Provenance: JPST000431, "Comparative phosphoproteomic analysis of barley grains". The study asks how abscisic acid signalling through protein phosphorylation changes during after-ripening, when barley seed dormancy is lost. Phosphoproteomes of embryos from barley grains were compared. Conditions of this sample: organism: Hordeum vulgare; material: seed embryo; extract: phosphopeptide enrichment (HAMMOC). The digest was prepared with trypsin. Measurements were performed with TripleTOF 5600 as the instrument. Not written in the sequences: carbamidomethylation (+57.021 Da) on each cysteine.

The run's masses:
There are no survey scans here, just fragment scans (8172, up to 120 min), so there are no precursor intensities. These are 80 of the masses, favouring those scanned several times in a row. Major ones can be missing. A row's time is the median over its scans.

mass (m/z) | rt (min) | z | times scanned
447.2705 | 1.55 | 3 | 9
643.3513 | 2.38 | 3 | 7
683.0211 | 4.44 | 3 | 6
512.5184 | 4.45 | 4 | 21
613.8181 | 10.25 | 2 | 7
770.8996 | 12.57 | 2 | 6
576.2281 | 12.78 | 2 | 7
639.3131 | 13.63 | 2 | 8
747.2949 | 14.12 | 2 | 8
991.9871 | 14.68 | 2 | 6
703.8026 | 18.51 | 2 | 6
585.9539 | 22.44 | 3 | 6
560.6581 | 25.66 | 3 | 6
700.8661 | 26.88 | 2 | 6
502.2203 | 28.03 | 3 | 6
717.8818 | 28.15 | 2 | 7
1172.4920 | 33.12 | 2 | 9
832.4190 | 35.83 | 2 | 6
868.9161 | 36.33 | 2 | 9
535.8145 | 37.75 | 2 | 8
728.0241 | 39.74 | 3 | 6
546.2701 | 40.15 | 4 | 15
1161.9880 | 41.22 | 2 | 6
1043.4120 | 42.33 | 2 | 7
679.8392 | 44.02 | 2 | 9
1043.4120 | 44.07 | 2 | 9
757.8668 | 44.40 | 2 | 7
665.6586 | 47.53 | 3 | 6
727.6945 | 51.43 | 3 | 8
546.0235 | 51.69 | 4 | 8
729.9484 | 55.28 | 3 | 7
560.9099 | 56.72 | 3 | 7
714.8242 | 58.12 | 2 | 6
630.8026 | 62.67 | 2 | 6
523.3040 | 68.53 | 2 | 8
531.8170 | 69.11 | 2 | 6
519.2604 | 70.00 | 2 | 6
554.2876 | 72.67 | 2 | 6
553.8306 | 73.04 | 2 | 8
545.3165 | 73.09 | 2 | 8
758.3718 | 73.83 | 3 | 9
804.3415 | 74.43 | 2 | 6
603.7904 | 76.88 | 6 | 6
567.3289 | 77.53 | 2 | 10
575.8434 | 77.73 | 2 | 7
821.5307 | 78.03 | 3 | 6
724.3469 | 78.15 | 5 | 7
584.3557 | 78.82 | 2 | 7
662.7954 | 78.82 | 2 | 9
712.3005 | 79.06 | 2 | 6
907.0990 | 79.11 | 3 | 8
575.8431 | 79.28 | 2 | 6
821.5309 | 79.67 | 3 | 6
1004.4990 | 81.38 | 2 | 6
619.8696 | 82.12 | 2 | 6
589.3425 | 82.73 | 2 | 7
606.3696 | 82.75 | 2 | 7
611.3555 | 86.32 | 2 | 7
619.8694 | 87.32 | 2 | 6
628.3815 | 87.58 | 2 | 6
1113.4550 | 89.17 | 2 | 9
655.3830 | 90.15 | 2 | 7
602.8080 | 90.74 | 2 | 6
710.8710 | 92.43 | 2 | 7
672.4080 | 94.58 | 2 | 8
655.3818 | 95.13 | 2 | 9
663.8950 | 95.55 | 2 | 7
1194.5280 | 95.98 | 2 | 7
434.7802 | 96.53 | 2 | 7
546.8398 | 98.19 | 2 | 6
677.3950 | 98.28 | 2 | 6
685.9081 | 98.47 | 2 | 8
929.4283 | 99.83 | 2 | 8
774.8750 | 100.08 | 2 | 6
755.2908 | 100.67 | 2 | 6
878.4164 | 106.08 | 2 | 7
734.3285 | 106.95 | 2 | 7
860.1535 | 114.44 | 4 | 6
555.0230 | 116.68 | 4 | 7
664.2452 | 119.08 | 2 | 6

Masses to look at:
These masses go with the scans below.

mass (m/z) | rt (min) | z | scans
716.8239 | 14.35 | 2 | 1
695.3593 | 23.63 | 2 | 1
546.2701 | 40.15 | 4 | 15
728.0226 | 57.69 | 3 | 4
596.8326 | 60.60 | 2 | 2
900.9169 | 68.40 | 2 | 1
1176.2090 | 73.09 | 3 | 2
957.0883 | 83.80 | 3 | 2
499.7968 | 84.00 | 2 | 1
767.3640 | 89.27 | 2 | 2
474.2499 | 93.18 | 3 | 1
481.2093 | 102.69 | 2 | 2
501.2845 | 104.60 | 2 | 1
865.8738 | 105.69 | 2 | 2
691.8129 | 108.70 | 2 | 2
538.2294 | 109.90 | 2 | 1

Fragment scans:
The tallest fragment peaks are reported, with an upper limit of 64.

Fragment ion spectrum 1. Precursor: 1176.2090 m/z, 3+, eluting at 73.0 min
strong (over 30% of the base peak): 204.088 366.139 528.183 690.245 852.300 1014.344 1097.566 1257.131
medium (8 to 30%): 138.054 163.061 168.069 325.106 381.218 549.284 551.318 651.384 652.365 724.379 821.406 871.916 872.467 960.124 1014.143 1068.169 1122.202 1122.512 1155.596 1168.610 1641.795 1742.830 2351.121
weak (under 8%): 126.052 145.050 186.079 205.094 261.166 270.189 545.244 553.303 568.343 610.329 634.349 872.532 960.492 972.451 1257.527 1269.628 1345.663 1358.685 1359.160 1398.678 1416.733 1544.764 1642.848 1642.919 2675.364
Top hit: VAVAN(+1216.42)ITPGSMTAPYLNTQSFK
Chance of being right: 90%
Peak labels:
381.218	y3
610.329	y5
1097.566	y9
549.284	y9++
1168.610	y10
1269.628	y11
1544.764	y14
1641.795	y15
821.406	y15++
1742.830	y16
871.916	y16++
568.343	b6
551.318	b6-NH3
651.384	b7-H2O
652.365	b7-NH3
138.054	oxonium HexNAc fragment
186.079	oxonium HexNAc-H2O
204.088	oxonium HexNAc
366.139	oxonium HexHexNAc
528.183	oxonium Hex2HexNAc
960.124	Y3+++
1014.143	Y4+++
1068.169	Y5+++
1155.596	Y0++
1257.131	Y1++
1358.685	Y2++
545.244	internal PGSMTA

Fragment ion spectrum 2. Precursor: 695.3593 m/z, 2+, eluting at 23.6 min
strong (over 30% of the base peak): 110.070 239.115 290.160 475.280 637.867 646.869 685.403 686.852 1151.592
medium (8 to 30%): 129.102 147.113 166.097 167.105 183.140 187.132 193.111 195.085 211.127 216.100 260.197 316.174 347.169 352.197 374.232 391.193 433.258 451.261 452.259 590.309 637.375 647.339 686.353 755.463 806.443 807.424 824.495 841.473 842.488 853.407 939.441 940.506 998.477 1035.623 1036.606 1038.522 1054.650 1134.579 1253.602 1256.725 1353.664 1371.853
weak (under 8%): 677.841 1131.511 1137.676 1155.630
Top hit: HTLVSS(+79.97)PLTNLK
Chance of being right: 70%
Next best: HTLVS(+79.97)SPLTNLK (30%)
The fragments leave the site open.
Peak labels (best match):
147.113	y1
260.197	y2
475.280	y4
939.441	y8
1038.522	y9
1151.592	y10
239.115	b2
352.197	b3
451.261	b4
129.102	y1-H2O
841.473	y8-H3PO4
1134.579	y10-NH3
433.258	b4-H2O
998.477	b9-H2O
686.353	parent-H2O++
686.852	parent-NH3++
110.070	Imm-H

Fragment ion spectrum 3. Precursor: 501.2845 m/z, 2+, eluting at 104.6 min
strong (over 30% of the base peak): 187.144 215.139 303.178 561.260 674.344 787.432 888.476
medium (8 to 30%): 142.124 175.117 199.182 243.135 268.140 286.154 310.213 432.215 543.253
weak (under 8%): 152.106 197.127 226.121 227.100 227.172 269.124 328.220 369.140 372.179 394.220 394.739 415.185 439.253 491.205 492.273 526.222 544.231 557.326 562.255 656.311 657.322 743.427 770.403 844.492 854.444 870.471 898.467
Top hit: LTIIEEQR
Chance of being right: 99%
Peak labels:
175.117	y1
303.178	y2
432.215	y3
561.260	y4
674.344	y5
787.432	y6
394.220	y6++
888.476	y7
215.139	b2
328.220	b3
286.154	y2-NH3
543.253	y4-H2O
544.231	y4-NH3
657.322	y5-NH3
770.403	y6-NH3
870.471	y7-H2O
197.127	b2-H2O
310.213	b3-H2O
187.144	a2
492.273	parent-H2O++
227.172	internal II
243.135	internal IE

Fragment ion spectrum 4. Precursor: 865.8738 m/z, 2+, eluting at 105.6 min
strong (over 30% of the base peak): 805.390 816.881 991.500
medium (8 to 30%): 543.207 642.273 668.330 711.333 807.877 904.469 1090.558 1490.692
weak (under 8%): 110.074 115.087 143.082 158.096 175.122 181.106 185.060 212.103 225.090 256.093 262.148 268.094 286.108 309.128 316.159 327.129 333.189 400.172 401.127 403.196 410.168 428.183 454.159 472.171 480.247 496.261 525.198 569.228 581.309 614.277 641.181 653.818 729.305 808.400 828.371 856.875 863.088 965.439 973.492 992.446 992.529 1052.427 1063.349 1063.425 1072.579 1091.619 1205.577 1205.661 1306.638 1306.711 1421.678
Top hit: AAS(+79.97)DTDVSVHSTFASR
Chance of being right: 99%
Peak labels:
175.122	y1
262.148	y2
333.189	y3
581.309	y5
668.330	y6
805.390	y7
904.469	y8
991.500	y9
496.261	y9++
1090.558	y10
1205.577	y11
1306.638	y12
653.818	y12++
1421.678	y13
711.333	y13++
143.082	b2
641.181	b6
1063.425	b10
316.159	y3-NH3
973.492	y9-H2O
1490.692	y14-H3PO4
212.103	b3-H3PO4
327.129	b4-H3PO4
428.183	b5-H3PO4
543.207	b6-H3PO4
642.273	b7-H3PO4
729.305	b8-H3PO4
828.371	b9-H3PO4
965.439	b10-H3PO4
115.087	a2
816.881	parent-H3PO4++
856.875	parent-H2O++
110.074	Imm-H

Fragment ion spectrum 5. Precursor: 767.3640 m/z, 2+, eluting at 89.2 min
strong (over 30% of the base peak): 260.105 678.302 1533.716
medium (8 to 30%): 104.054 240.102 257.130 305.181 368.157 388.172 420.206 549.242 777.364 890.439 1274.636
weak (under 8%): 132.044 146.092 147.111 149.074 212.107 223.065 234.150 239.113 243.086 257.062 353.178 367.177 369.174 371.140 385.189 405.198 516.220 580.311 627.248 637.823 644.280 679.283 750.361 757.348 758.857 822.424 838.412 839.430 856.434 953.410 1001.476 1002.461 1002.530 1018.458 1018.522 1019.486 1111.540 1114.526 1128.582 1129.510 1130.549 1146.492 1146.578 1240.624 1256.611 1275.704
Top hit: MQQQQLVEEDASK
Chance of being right: 99%
Peak labels:
147.111	y1
234.150	y2
305.181	y3
420.206	y4
549.242	y5
678.302	y6
777.364	y7
890.439	y8
1018.522	y9
1146.578	y10
1274.636	y11
637.823	y11++
260.105	b2
388.172	b3
516.220	b4
644.280	b5
856.434	b7
1114.526	b9
1001.476	y9-NH3
1256.611	y11-H2O
371.140	b3-NH3
627.248	b5-NH3
838.412	b7-H2O
758.857	parent-NH3++
1533.716	parent
104.054	Imm-M

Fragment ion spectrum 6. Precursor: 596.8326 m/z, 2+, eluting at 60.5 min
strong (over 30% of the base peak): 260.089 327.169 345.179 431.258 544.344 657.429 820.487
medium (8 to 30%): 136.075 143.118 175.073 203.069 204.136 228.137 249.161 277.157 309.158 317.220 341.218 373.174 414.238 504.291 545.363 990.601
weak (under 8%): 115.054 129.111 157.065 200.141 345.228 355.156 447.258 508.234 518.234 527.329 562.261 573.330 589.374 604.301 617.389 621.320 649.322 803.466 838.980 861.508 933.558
Top hit: SDGIYIINLGK
Chance of being right: 99%
Peak labels:
204.136	y2
317.220	y3
431.258	y4
544.344	y5
657.429	y6
820.487	y7
933.558	y8
990.601	y9
203.069	b2
260.089	b3
373.174	b4
649.322	b6
414.238	y4-NH3
527.329	y5-NH3
803.466	y7-NH3
355.156	b4-H2O
518.234	b5-H2O
175.073	a2
345.179	a4
200.141	internal IN-CO
228.137	internal IN
249.161	internal IY-CO
277.157	internal IY
341.218	internal IIN
447.258	internal GIYI
136.075	Imm-Y

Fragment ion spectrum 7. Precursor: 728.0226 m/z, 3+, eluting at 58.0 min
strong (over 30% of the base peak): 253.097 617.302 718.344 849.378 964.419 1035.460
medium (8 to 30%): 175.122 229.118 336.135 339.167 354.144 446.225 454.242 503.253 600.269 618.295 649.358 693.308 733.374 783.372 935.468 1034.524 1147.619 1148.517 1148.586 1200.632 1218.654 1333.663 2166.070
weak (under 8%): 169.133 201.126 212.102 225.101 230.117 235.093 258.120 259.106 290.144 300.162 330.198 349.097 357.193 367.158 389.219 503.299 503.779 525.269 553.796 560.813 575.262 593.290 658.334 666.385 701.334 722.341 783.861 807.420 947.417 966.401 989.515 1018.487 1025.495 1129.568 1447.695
Top hit: DHTKPVQQ(+0.98)VLADMTNGGVDR
Chance of being right: 45%
Next best: DHTKPVQ(+0.98)QVLADMTNGGVDR (30%)
The fragments leave the site open.
Peak labels (best match):
175.122	y1
290.144	y2
389.219	y3
503.253	y5
617.302	y6
718.344	y7
849.378	y8
964.419	y9
1035.460	y10
1148.517	y11
253.097	b2
354.144	b3
935.468	b8
1034.524	b9
1147.619	b10
1218.654	b11
1333.663	b12
783.372	b14++
600.269	y6-NH3
701.334	y7-NH3
1025.495	y19-NH3++
336.135	b3-H2O
1200.632	b11-H2O
658.334	b12-H2O++
1447.695	b13-NH3
225.101	a2
722.341	parent-NH3+++
201.126	internal Q(+0.98)V-CO
229.118	internal Q(+0.98)V
666.385	internal PVQQ(+0.98)VL

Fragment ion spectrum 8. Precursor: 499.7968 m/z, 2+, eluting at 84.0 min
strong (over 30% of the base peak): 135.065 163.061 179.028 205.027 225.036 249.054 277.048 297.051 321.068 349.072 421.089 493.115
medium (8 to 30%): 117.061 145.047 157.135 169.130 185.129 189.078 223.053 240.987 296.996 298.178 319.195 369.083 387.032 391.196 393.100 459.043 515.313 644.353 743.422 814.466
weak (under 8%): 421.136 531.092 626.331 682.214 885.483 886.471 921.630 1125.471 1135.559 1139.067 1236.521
Top hit: LAAVEPVTAK
Chance of being right: 85%
Peak labels:
319.195	y3
515.313	y5
644.353	y6
743.422	y7
814.466	y8
885.483	y9
185.129	b2
157.135	a2

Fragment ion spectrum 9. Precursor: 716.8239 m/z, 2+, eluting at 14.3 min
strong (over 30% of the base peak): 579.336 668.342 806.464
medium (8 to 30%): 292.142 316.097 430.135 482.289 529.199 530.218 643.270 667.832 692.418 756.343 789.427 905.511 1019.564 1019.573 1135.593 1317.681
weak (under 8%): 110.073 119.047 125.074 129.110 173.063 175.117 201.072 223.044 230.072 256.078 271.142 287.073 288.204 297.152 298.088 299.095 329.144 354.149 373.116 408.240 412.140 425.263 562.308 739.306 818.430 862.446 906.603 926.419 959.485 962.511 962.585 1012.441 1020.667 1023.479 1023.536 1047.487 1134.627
Top hit: S(+79.97)MDGGVNLPGHLR
Chance of being right: 99%
Peak labels:
175.117	y1
288.204	y2
425.263	y3
482.289	y4
579.336	y5
692.418	y6
806.464	y7
1019.573	y10
408.240	y3-NH3
562.308	y5-NH3
789.427	y7-NH3
201.072	b2-H3PO4
316.097	b3-H3PO4
373.116	b4-H3PO4
430.135	b5-H3PO4
529.199	b6-H3PO4
756.343	b8-H3PO4
1047.487	b11-H3PO4
667.832	parent-H3PO4++
271.142	internal GVN
292.142	internal PGH
329.144	internal DGGV
110.073	Imm-H

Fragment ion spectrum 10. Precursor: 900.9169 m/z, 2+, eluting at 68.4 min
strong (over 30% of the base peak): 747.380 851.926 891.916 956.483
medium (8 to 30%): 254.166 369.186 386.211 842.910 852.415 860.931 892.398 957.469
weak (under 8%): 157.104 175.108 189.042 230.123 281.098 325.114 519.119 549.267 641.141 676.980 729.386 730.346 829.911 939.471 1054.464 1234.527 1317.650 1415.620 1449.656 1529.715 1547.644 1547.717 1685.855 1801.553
Top hit: RPTTTTGSAT(+79.97)PTYPNR
Chance of being right: 50%
Next best: RPTTTTGS(+79.97)ATPTYPNR (15%); RPTTT(+79.97)TGSATPTYPNR (5%); RPTTTT(+79.97)GSATPTYPNR (5%)
The fragments leave the site open.
Peak labels (best match):
386.211	y3
549.267	y4
747.380	y6
1547.644	y14
254.166	b2
1054.464	b10
1415.620	b13
369.186	y3-NH3
730.346	y6-NH3
956.483	b10-H3PO4
1234.527	b12-H2O
1317.650	b13-H3PO4
851.926	parent-H3PO4++
891.916	parent-H2O++
892.398	parent-NH3++

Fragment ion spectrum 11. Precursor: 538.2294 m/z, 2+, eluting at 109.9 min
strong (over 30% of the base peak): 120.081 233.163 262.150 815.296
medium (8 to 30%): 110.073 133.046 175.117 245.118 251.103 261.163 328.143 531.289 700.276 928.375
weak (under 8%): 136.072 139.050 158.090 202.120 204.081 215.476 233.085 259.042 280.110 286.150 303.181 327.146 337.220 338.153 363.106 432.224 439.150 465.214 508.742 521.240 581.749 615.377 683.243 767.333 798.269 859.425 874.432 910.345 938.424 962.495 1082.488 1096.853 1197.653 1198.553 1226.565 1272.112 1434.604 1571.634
Top hit: FLDYCDSR
Chance of being right: 99%
Peak labels:
175.117	y1
262.150	y2
700.276	y5
815.296	y6
928.375	y7
261.163	b2
158.090	y1-NH3
683.243	y5-NH3
798.269	y6-NH3
521.240	b4-H2O
233.163	a2
120.081	Imm-F

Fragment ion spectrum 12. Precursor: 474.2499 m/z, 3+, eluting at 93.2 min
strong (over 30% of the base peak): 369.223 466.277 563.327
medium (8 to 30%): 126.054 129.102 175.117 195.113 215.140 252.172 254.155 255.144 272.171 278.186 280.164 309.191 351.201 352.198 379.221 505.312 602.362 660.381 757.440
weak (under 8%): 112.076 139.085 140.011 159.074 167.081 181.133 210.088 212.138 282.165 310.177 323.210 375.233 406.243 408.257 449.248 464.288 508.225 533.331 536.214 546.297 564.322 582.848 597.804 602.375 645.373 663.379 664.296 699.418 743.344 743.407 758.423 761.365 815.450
Top hit: ASS(+79.97)PLKPPPPPPR
Chance of being right: 98%
Peak labels:
175.117	y1
272.171	y2
369.223	y3
466.277	y4
563.327	y5
282.165	y5++
660.381	y6
757.440	y7
379.221	y7++
159.074	b2
536.214	b5
664.296	b6
761.365	b7
255.144	y2-NH3
352.198	y3-NH3
449.248	y4-NH3
546.297	y5-NH3
582.848	y11-H3PO4++
663.379	b7-H3PO4
743.344	b7-H2O
195.113	internal PP
323.210	internal KPP

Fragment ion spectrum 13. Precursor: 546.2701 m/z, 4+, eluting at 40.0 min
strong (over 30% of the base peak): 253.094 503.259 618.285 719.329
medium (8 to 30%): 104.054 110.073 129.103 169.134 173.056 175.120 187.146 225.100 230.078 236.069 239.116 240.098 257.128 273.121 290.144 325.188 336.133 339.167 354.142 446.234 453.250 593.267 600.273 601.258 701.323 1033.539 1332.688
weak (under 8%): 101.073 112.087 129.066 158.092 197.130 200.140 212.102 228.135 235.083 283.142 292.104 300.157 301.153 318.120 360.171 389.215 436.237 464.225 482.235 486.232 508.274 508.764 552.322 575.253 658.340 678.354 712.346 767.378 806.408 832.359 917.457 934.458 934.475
Top hit: DHTKPVQQVLADMTN(+0.98)GGVDR
Chance of being right: 99%
Peak labels:
175.120	y1
290.144	y2
389.215	y3
446.234	y4
503.259	y5
618.285	y6
719.329	y7
360.171	y7++
575.253	y11++
253.094	b2
354.142	b3
482.235	b4
678.354	b6
806.408	b7
934.475	b8
1033.539	b9
1332.688	b12
158.092	y1-NH3
273.121	y2-NH3
486.232	y5-NH3
600.273	y6-H2O
601.258	y6-NH3
701.323	y7-H2O
832.359	y8-H2O
235.083	b2-H2O
336.133	b3-H2O
464.225	b4-H2O
917.457	b8-NH3
508.274	b9-H2O++
508.764	b9-NH3++
658.340	b12-NH3++
225.100	a2
169.134	internal PV-CO
173.056	internal N(+0.98)G
197.130	internal PV
200.140	internal VQ-CO
228.135	internal VQ
230.078	internal N(+0.98)GG
239.116	internal HT
300.157	internal LAD
325.188	internal PVQ
104.054	Imm-M
110.073	Imm-H
112.087	Imm-R-NH3

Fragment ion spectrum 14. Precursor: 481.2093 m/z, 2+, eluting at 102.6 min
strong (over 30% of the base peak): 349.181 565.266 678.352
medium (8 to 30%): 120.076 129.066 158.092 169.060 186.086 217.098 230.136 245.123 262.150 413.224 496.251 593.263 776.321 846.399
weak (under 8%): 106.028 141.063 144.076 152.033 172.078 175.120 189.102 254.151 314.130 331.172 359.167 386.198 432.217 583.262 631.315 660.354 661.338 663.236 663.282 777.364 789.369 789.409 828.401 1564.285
Top hit: GQLS(+79.97)FSSR
Chance of being right: 99%
Peak labels:
175.120	y1
262.150	y2
349.181	y3
496.251	y4
663.236	y5
776.321	y6
186.086	b2
245.123	y2-NH3
331.172	y3-H2O
565.266	y5-H3PO4
678.352	y6-H3PO4
169.060	b2-NH3
158.092	a2
432.217	parent-H3PO4++

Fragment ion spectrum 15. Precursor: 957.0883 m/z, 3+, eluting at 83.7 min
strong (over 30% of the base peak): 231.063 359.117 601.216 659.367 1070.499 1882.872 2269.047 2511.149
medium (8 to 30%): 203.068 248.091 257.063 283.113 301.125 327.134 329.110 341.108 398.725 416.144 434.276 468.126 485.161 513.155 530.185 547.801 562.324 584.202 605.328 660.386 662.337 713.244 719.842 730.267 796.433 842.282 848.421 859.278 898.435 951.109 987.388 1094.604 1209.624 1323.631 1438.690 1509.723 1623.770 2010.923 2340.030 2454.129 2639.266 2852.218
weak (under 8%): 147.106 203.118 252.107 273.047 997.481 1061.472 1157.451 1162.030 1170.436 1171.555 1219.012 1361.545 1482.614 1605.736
Top hit: DDQGNAEEQSTANADNN(+0.98)GQIHPGASTVK
Chance of being right: 99%
Peak labels:
562.324	y6
659.367	y7
796.433	y8
398.725	y8++
1094.604	y11
547.801	y11++
1209.624	y12
662.337	y13++
1438.690	y14
719.842	y14++
1509.723	y15
1623.770	y16
898.435	y18++
1882.872	y19
2010.923	y20
1070.499	y21++
2269.047	y22
2340.030	y23
2454.129	y24
2511.149	y25
231.063	b2
359.117	b3
416.144	b4
530.185	b5
601.216	b6
730.267	b7
1605.736	y16-H2O
997.481	y20-NH3++
1162.030	y23-NH3++
341.108	b3-H2O
513.155	b5-NH3
584.202	b6-NH3
713.244	b7-NH3
842.282	b8-NH3
1157.451	b11-H2O
203.068	a2

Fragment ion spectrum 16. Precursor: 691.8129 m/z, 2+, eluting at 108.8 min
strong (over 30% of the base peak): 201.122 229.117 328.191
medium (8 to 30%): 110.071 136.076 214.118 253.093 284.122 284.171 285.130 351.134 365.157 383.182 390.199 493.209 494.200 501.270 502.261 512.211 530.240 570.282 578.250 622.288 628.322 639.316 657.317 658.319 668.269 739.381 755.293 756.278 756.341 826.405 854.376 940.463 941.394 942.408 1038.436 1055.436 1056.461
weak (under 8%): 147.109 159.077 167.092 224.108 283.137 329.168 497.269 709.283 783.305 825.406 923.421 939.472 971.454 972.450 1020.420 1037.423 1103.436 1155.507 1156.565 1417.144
Top hit: DLVNSVSS(+79.97)PDAAK
Chance of being right: 98%
Peak labels:
501.270	y5
668.269	y6
755.293	y7
854.376	y8
941.394	y9
1055.436	y10
229.117	b2
328.191	b3
628.322	b6
570.282	y6-H3PO4
657.317	y7-H3PO4
329.168	y7-H3PO4++
1037.423	y10-H2O
201.122	a2
214.118	internal VN
284.122	internal PDA

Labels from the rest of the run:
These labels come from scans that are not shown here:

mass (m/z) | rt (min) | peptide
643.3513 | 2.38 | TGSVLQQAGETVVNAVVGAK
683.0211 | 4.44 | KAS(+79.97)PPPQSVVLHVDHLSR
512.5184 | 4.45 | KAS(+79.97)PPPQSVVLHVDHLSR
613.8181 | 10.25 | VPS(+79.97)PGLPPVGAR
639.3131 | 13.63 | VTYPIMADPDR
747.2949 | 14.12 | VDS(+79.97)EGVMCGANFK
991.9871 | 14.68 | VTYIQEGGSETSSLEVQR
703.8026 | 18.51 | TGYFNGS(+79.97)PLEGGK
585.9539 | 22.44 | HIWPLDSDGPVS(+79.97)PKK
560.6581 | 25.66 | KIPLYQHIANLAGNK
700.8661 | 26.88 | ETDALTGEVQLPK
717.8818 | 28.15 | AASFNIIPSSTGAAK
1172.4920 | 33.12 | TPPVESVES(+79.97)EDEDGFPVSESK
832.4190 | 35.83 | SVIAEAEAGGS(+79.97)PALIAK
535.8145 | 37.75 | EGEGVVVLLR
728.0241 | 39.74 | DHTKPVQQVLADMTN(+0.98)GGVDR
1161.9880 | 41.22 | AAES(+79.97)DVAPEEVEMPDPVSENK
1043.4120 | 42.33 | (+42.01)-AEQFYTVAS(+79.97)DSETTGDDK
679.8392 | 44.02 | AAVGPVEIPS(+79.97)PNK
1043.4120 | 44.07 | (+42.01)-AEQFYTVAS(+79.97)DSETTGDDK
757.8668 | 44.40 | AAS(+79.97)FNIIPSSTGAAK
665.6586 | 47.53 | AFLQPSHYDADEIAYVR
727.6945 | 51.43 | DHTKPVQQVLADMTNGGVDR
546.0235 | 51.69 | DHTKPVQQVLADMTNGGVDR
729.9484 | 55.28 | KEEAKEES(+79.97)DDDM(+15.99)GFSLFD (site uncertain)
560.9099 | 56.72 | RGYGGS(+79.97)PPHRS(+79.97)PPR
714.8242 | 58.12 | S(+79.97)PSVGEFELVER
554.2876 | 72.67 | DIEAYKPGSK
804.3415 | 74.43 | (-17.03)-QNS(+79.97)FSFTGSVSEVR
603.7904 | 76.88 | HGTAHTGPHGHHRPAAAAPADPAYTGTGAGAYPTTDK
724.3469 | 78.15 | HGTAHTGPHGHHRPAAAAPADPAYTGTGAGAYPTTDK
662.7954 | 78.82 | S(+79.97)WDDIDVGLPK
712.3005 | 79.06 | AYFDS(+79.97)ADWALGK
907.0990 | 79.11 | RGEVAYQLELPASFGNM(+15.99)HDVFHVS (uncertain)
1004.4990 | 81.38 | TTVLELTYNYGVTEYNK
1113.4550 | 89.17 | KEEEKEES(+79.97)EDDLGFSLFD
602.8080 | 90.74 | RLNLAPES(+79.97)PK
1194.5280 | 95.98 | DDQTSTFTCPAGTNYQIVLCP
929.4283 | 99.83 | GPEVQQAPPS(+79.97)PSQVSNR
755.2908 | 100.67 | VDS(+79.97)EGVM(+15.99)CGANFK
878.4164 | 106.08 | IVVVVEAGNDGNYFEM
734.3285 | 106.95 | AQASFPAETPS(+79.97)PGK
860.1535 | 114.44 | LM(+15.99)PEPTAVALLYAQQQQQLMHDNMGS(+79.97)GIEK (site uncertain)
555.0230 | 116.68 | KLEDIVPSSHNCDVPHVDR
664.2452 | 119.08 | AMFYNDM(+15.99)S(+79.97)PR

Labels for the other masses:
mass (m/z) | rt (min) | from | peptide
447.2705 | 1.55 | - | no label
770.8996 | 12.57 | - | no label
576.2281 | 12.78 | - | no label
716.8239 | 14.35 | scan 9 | S(+79.97)MDGGVNLPGHLR
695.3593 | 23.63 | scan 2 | HTLVSS(+79.97)PLTNLK (site uncertain)
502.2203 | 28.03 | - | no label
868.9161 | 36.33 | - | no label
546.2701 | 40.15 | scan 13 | DHTKPVQQVLADMTN(+0.98)GGVDR
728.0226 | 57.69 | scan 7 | DHTKPVQQ(+0.98)VLADMTNGGVDR (only a guess)
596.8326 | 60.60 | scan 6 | SDGIYIINLGK
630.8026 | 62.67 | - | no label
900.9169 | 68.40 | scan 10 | RPTTTTGSAT(+79.97)PTYPNR (uncertain)
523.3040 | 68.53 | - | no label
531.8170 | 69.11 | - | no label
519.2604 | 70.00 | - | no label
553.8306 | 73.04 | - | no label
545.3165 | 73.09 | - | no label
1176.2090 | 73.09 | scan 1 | VAVAN(+1216.42)ITPGSMTAPYLNTQSFK
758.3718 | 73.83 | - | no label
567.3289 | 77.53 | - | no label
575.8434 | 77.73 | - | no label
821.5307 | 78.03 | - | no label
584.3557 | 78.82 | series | likely a PEG-type polymer or detergent, in a series with steps of C2H4O
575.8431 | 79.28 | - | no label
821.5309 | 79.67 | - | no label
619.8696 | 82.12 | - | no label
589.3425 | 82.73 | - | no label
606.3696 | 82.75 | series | likely a PEG-type polymer or detergent, in a series with steps of C2H4O
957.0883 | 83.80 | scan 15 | DDQGNAEEQSTANADNN(+0.98)GQIHPGASTVK
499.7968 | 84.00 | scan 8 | LAAVEPVTAK
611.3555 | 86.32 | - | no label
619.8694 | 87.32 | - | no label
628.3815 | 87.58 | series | likely a PEG-type polymer or detergent, in a series with steps of C2H4O
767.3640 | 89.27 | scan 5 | MQQQQLVEEDASK
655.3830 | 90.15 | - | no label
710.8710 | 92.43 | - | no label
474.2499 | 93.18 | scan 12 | ASS(+79.97)PLKPPPPPPR
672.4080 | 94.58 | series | likely a PEG-type polymer or detergent, in a series with steps of C2H4O
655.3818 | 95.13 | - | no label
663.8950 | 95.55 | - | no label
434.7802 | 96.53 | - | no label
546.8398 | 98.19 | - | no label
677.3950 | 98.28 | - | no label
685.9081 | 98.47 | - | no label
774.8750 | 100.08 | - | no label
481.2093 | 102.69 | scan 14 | GQLS(+79.97)FSSR
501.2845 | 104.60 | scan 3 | LTIIEEQR
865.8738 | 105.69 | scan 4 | AAS(+79.97)DTDVSVHSTFASR
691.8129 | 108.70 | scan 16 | DLVNSVSS(+79.97)PDAAK
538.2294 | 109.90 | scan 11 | FLDYCDSR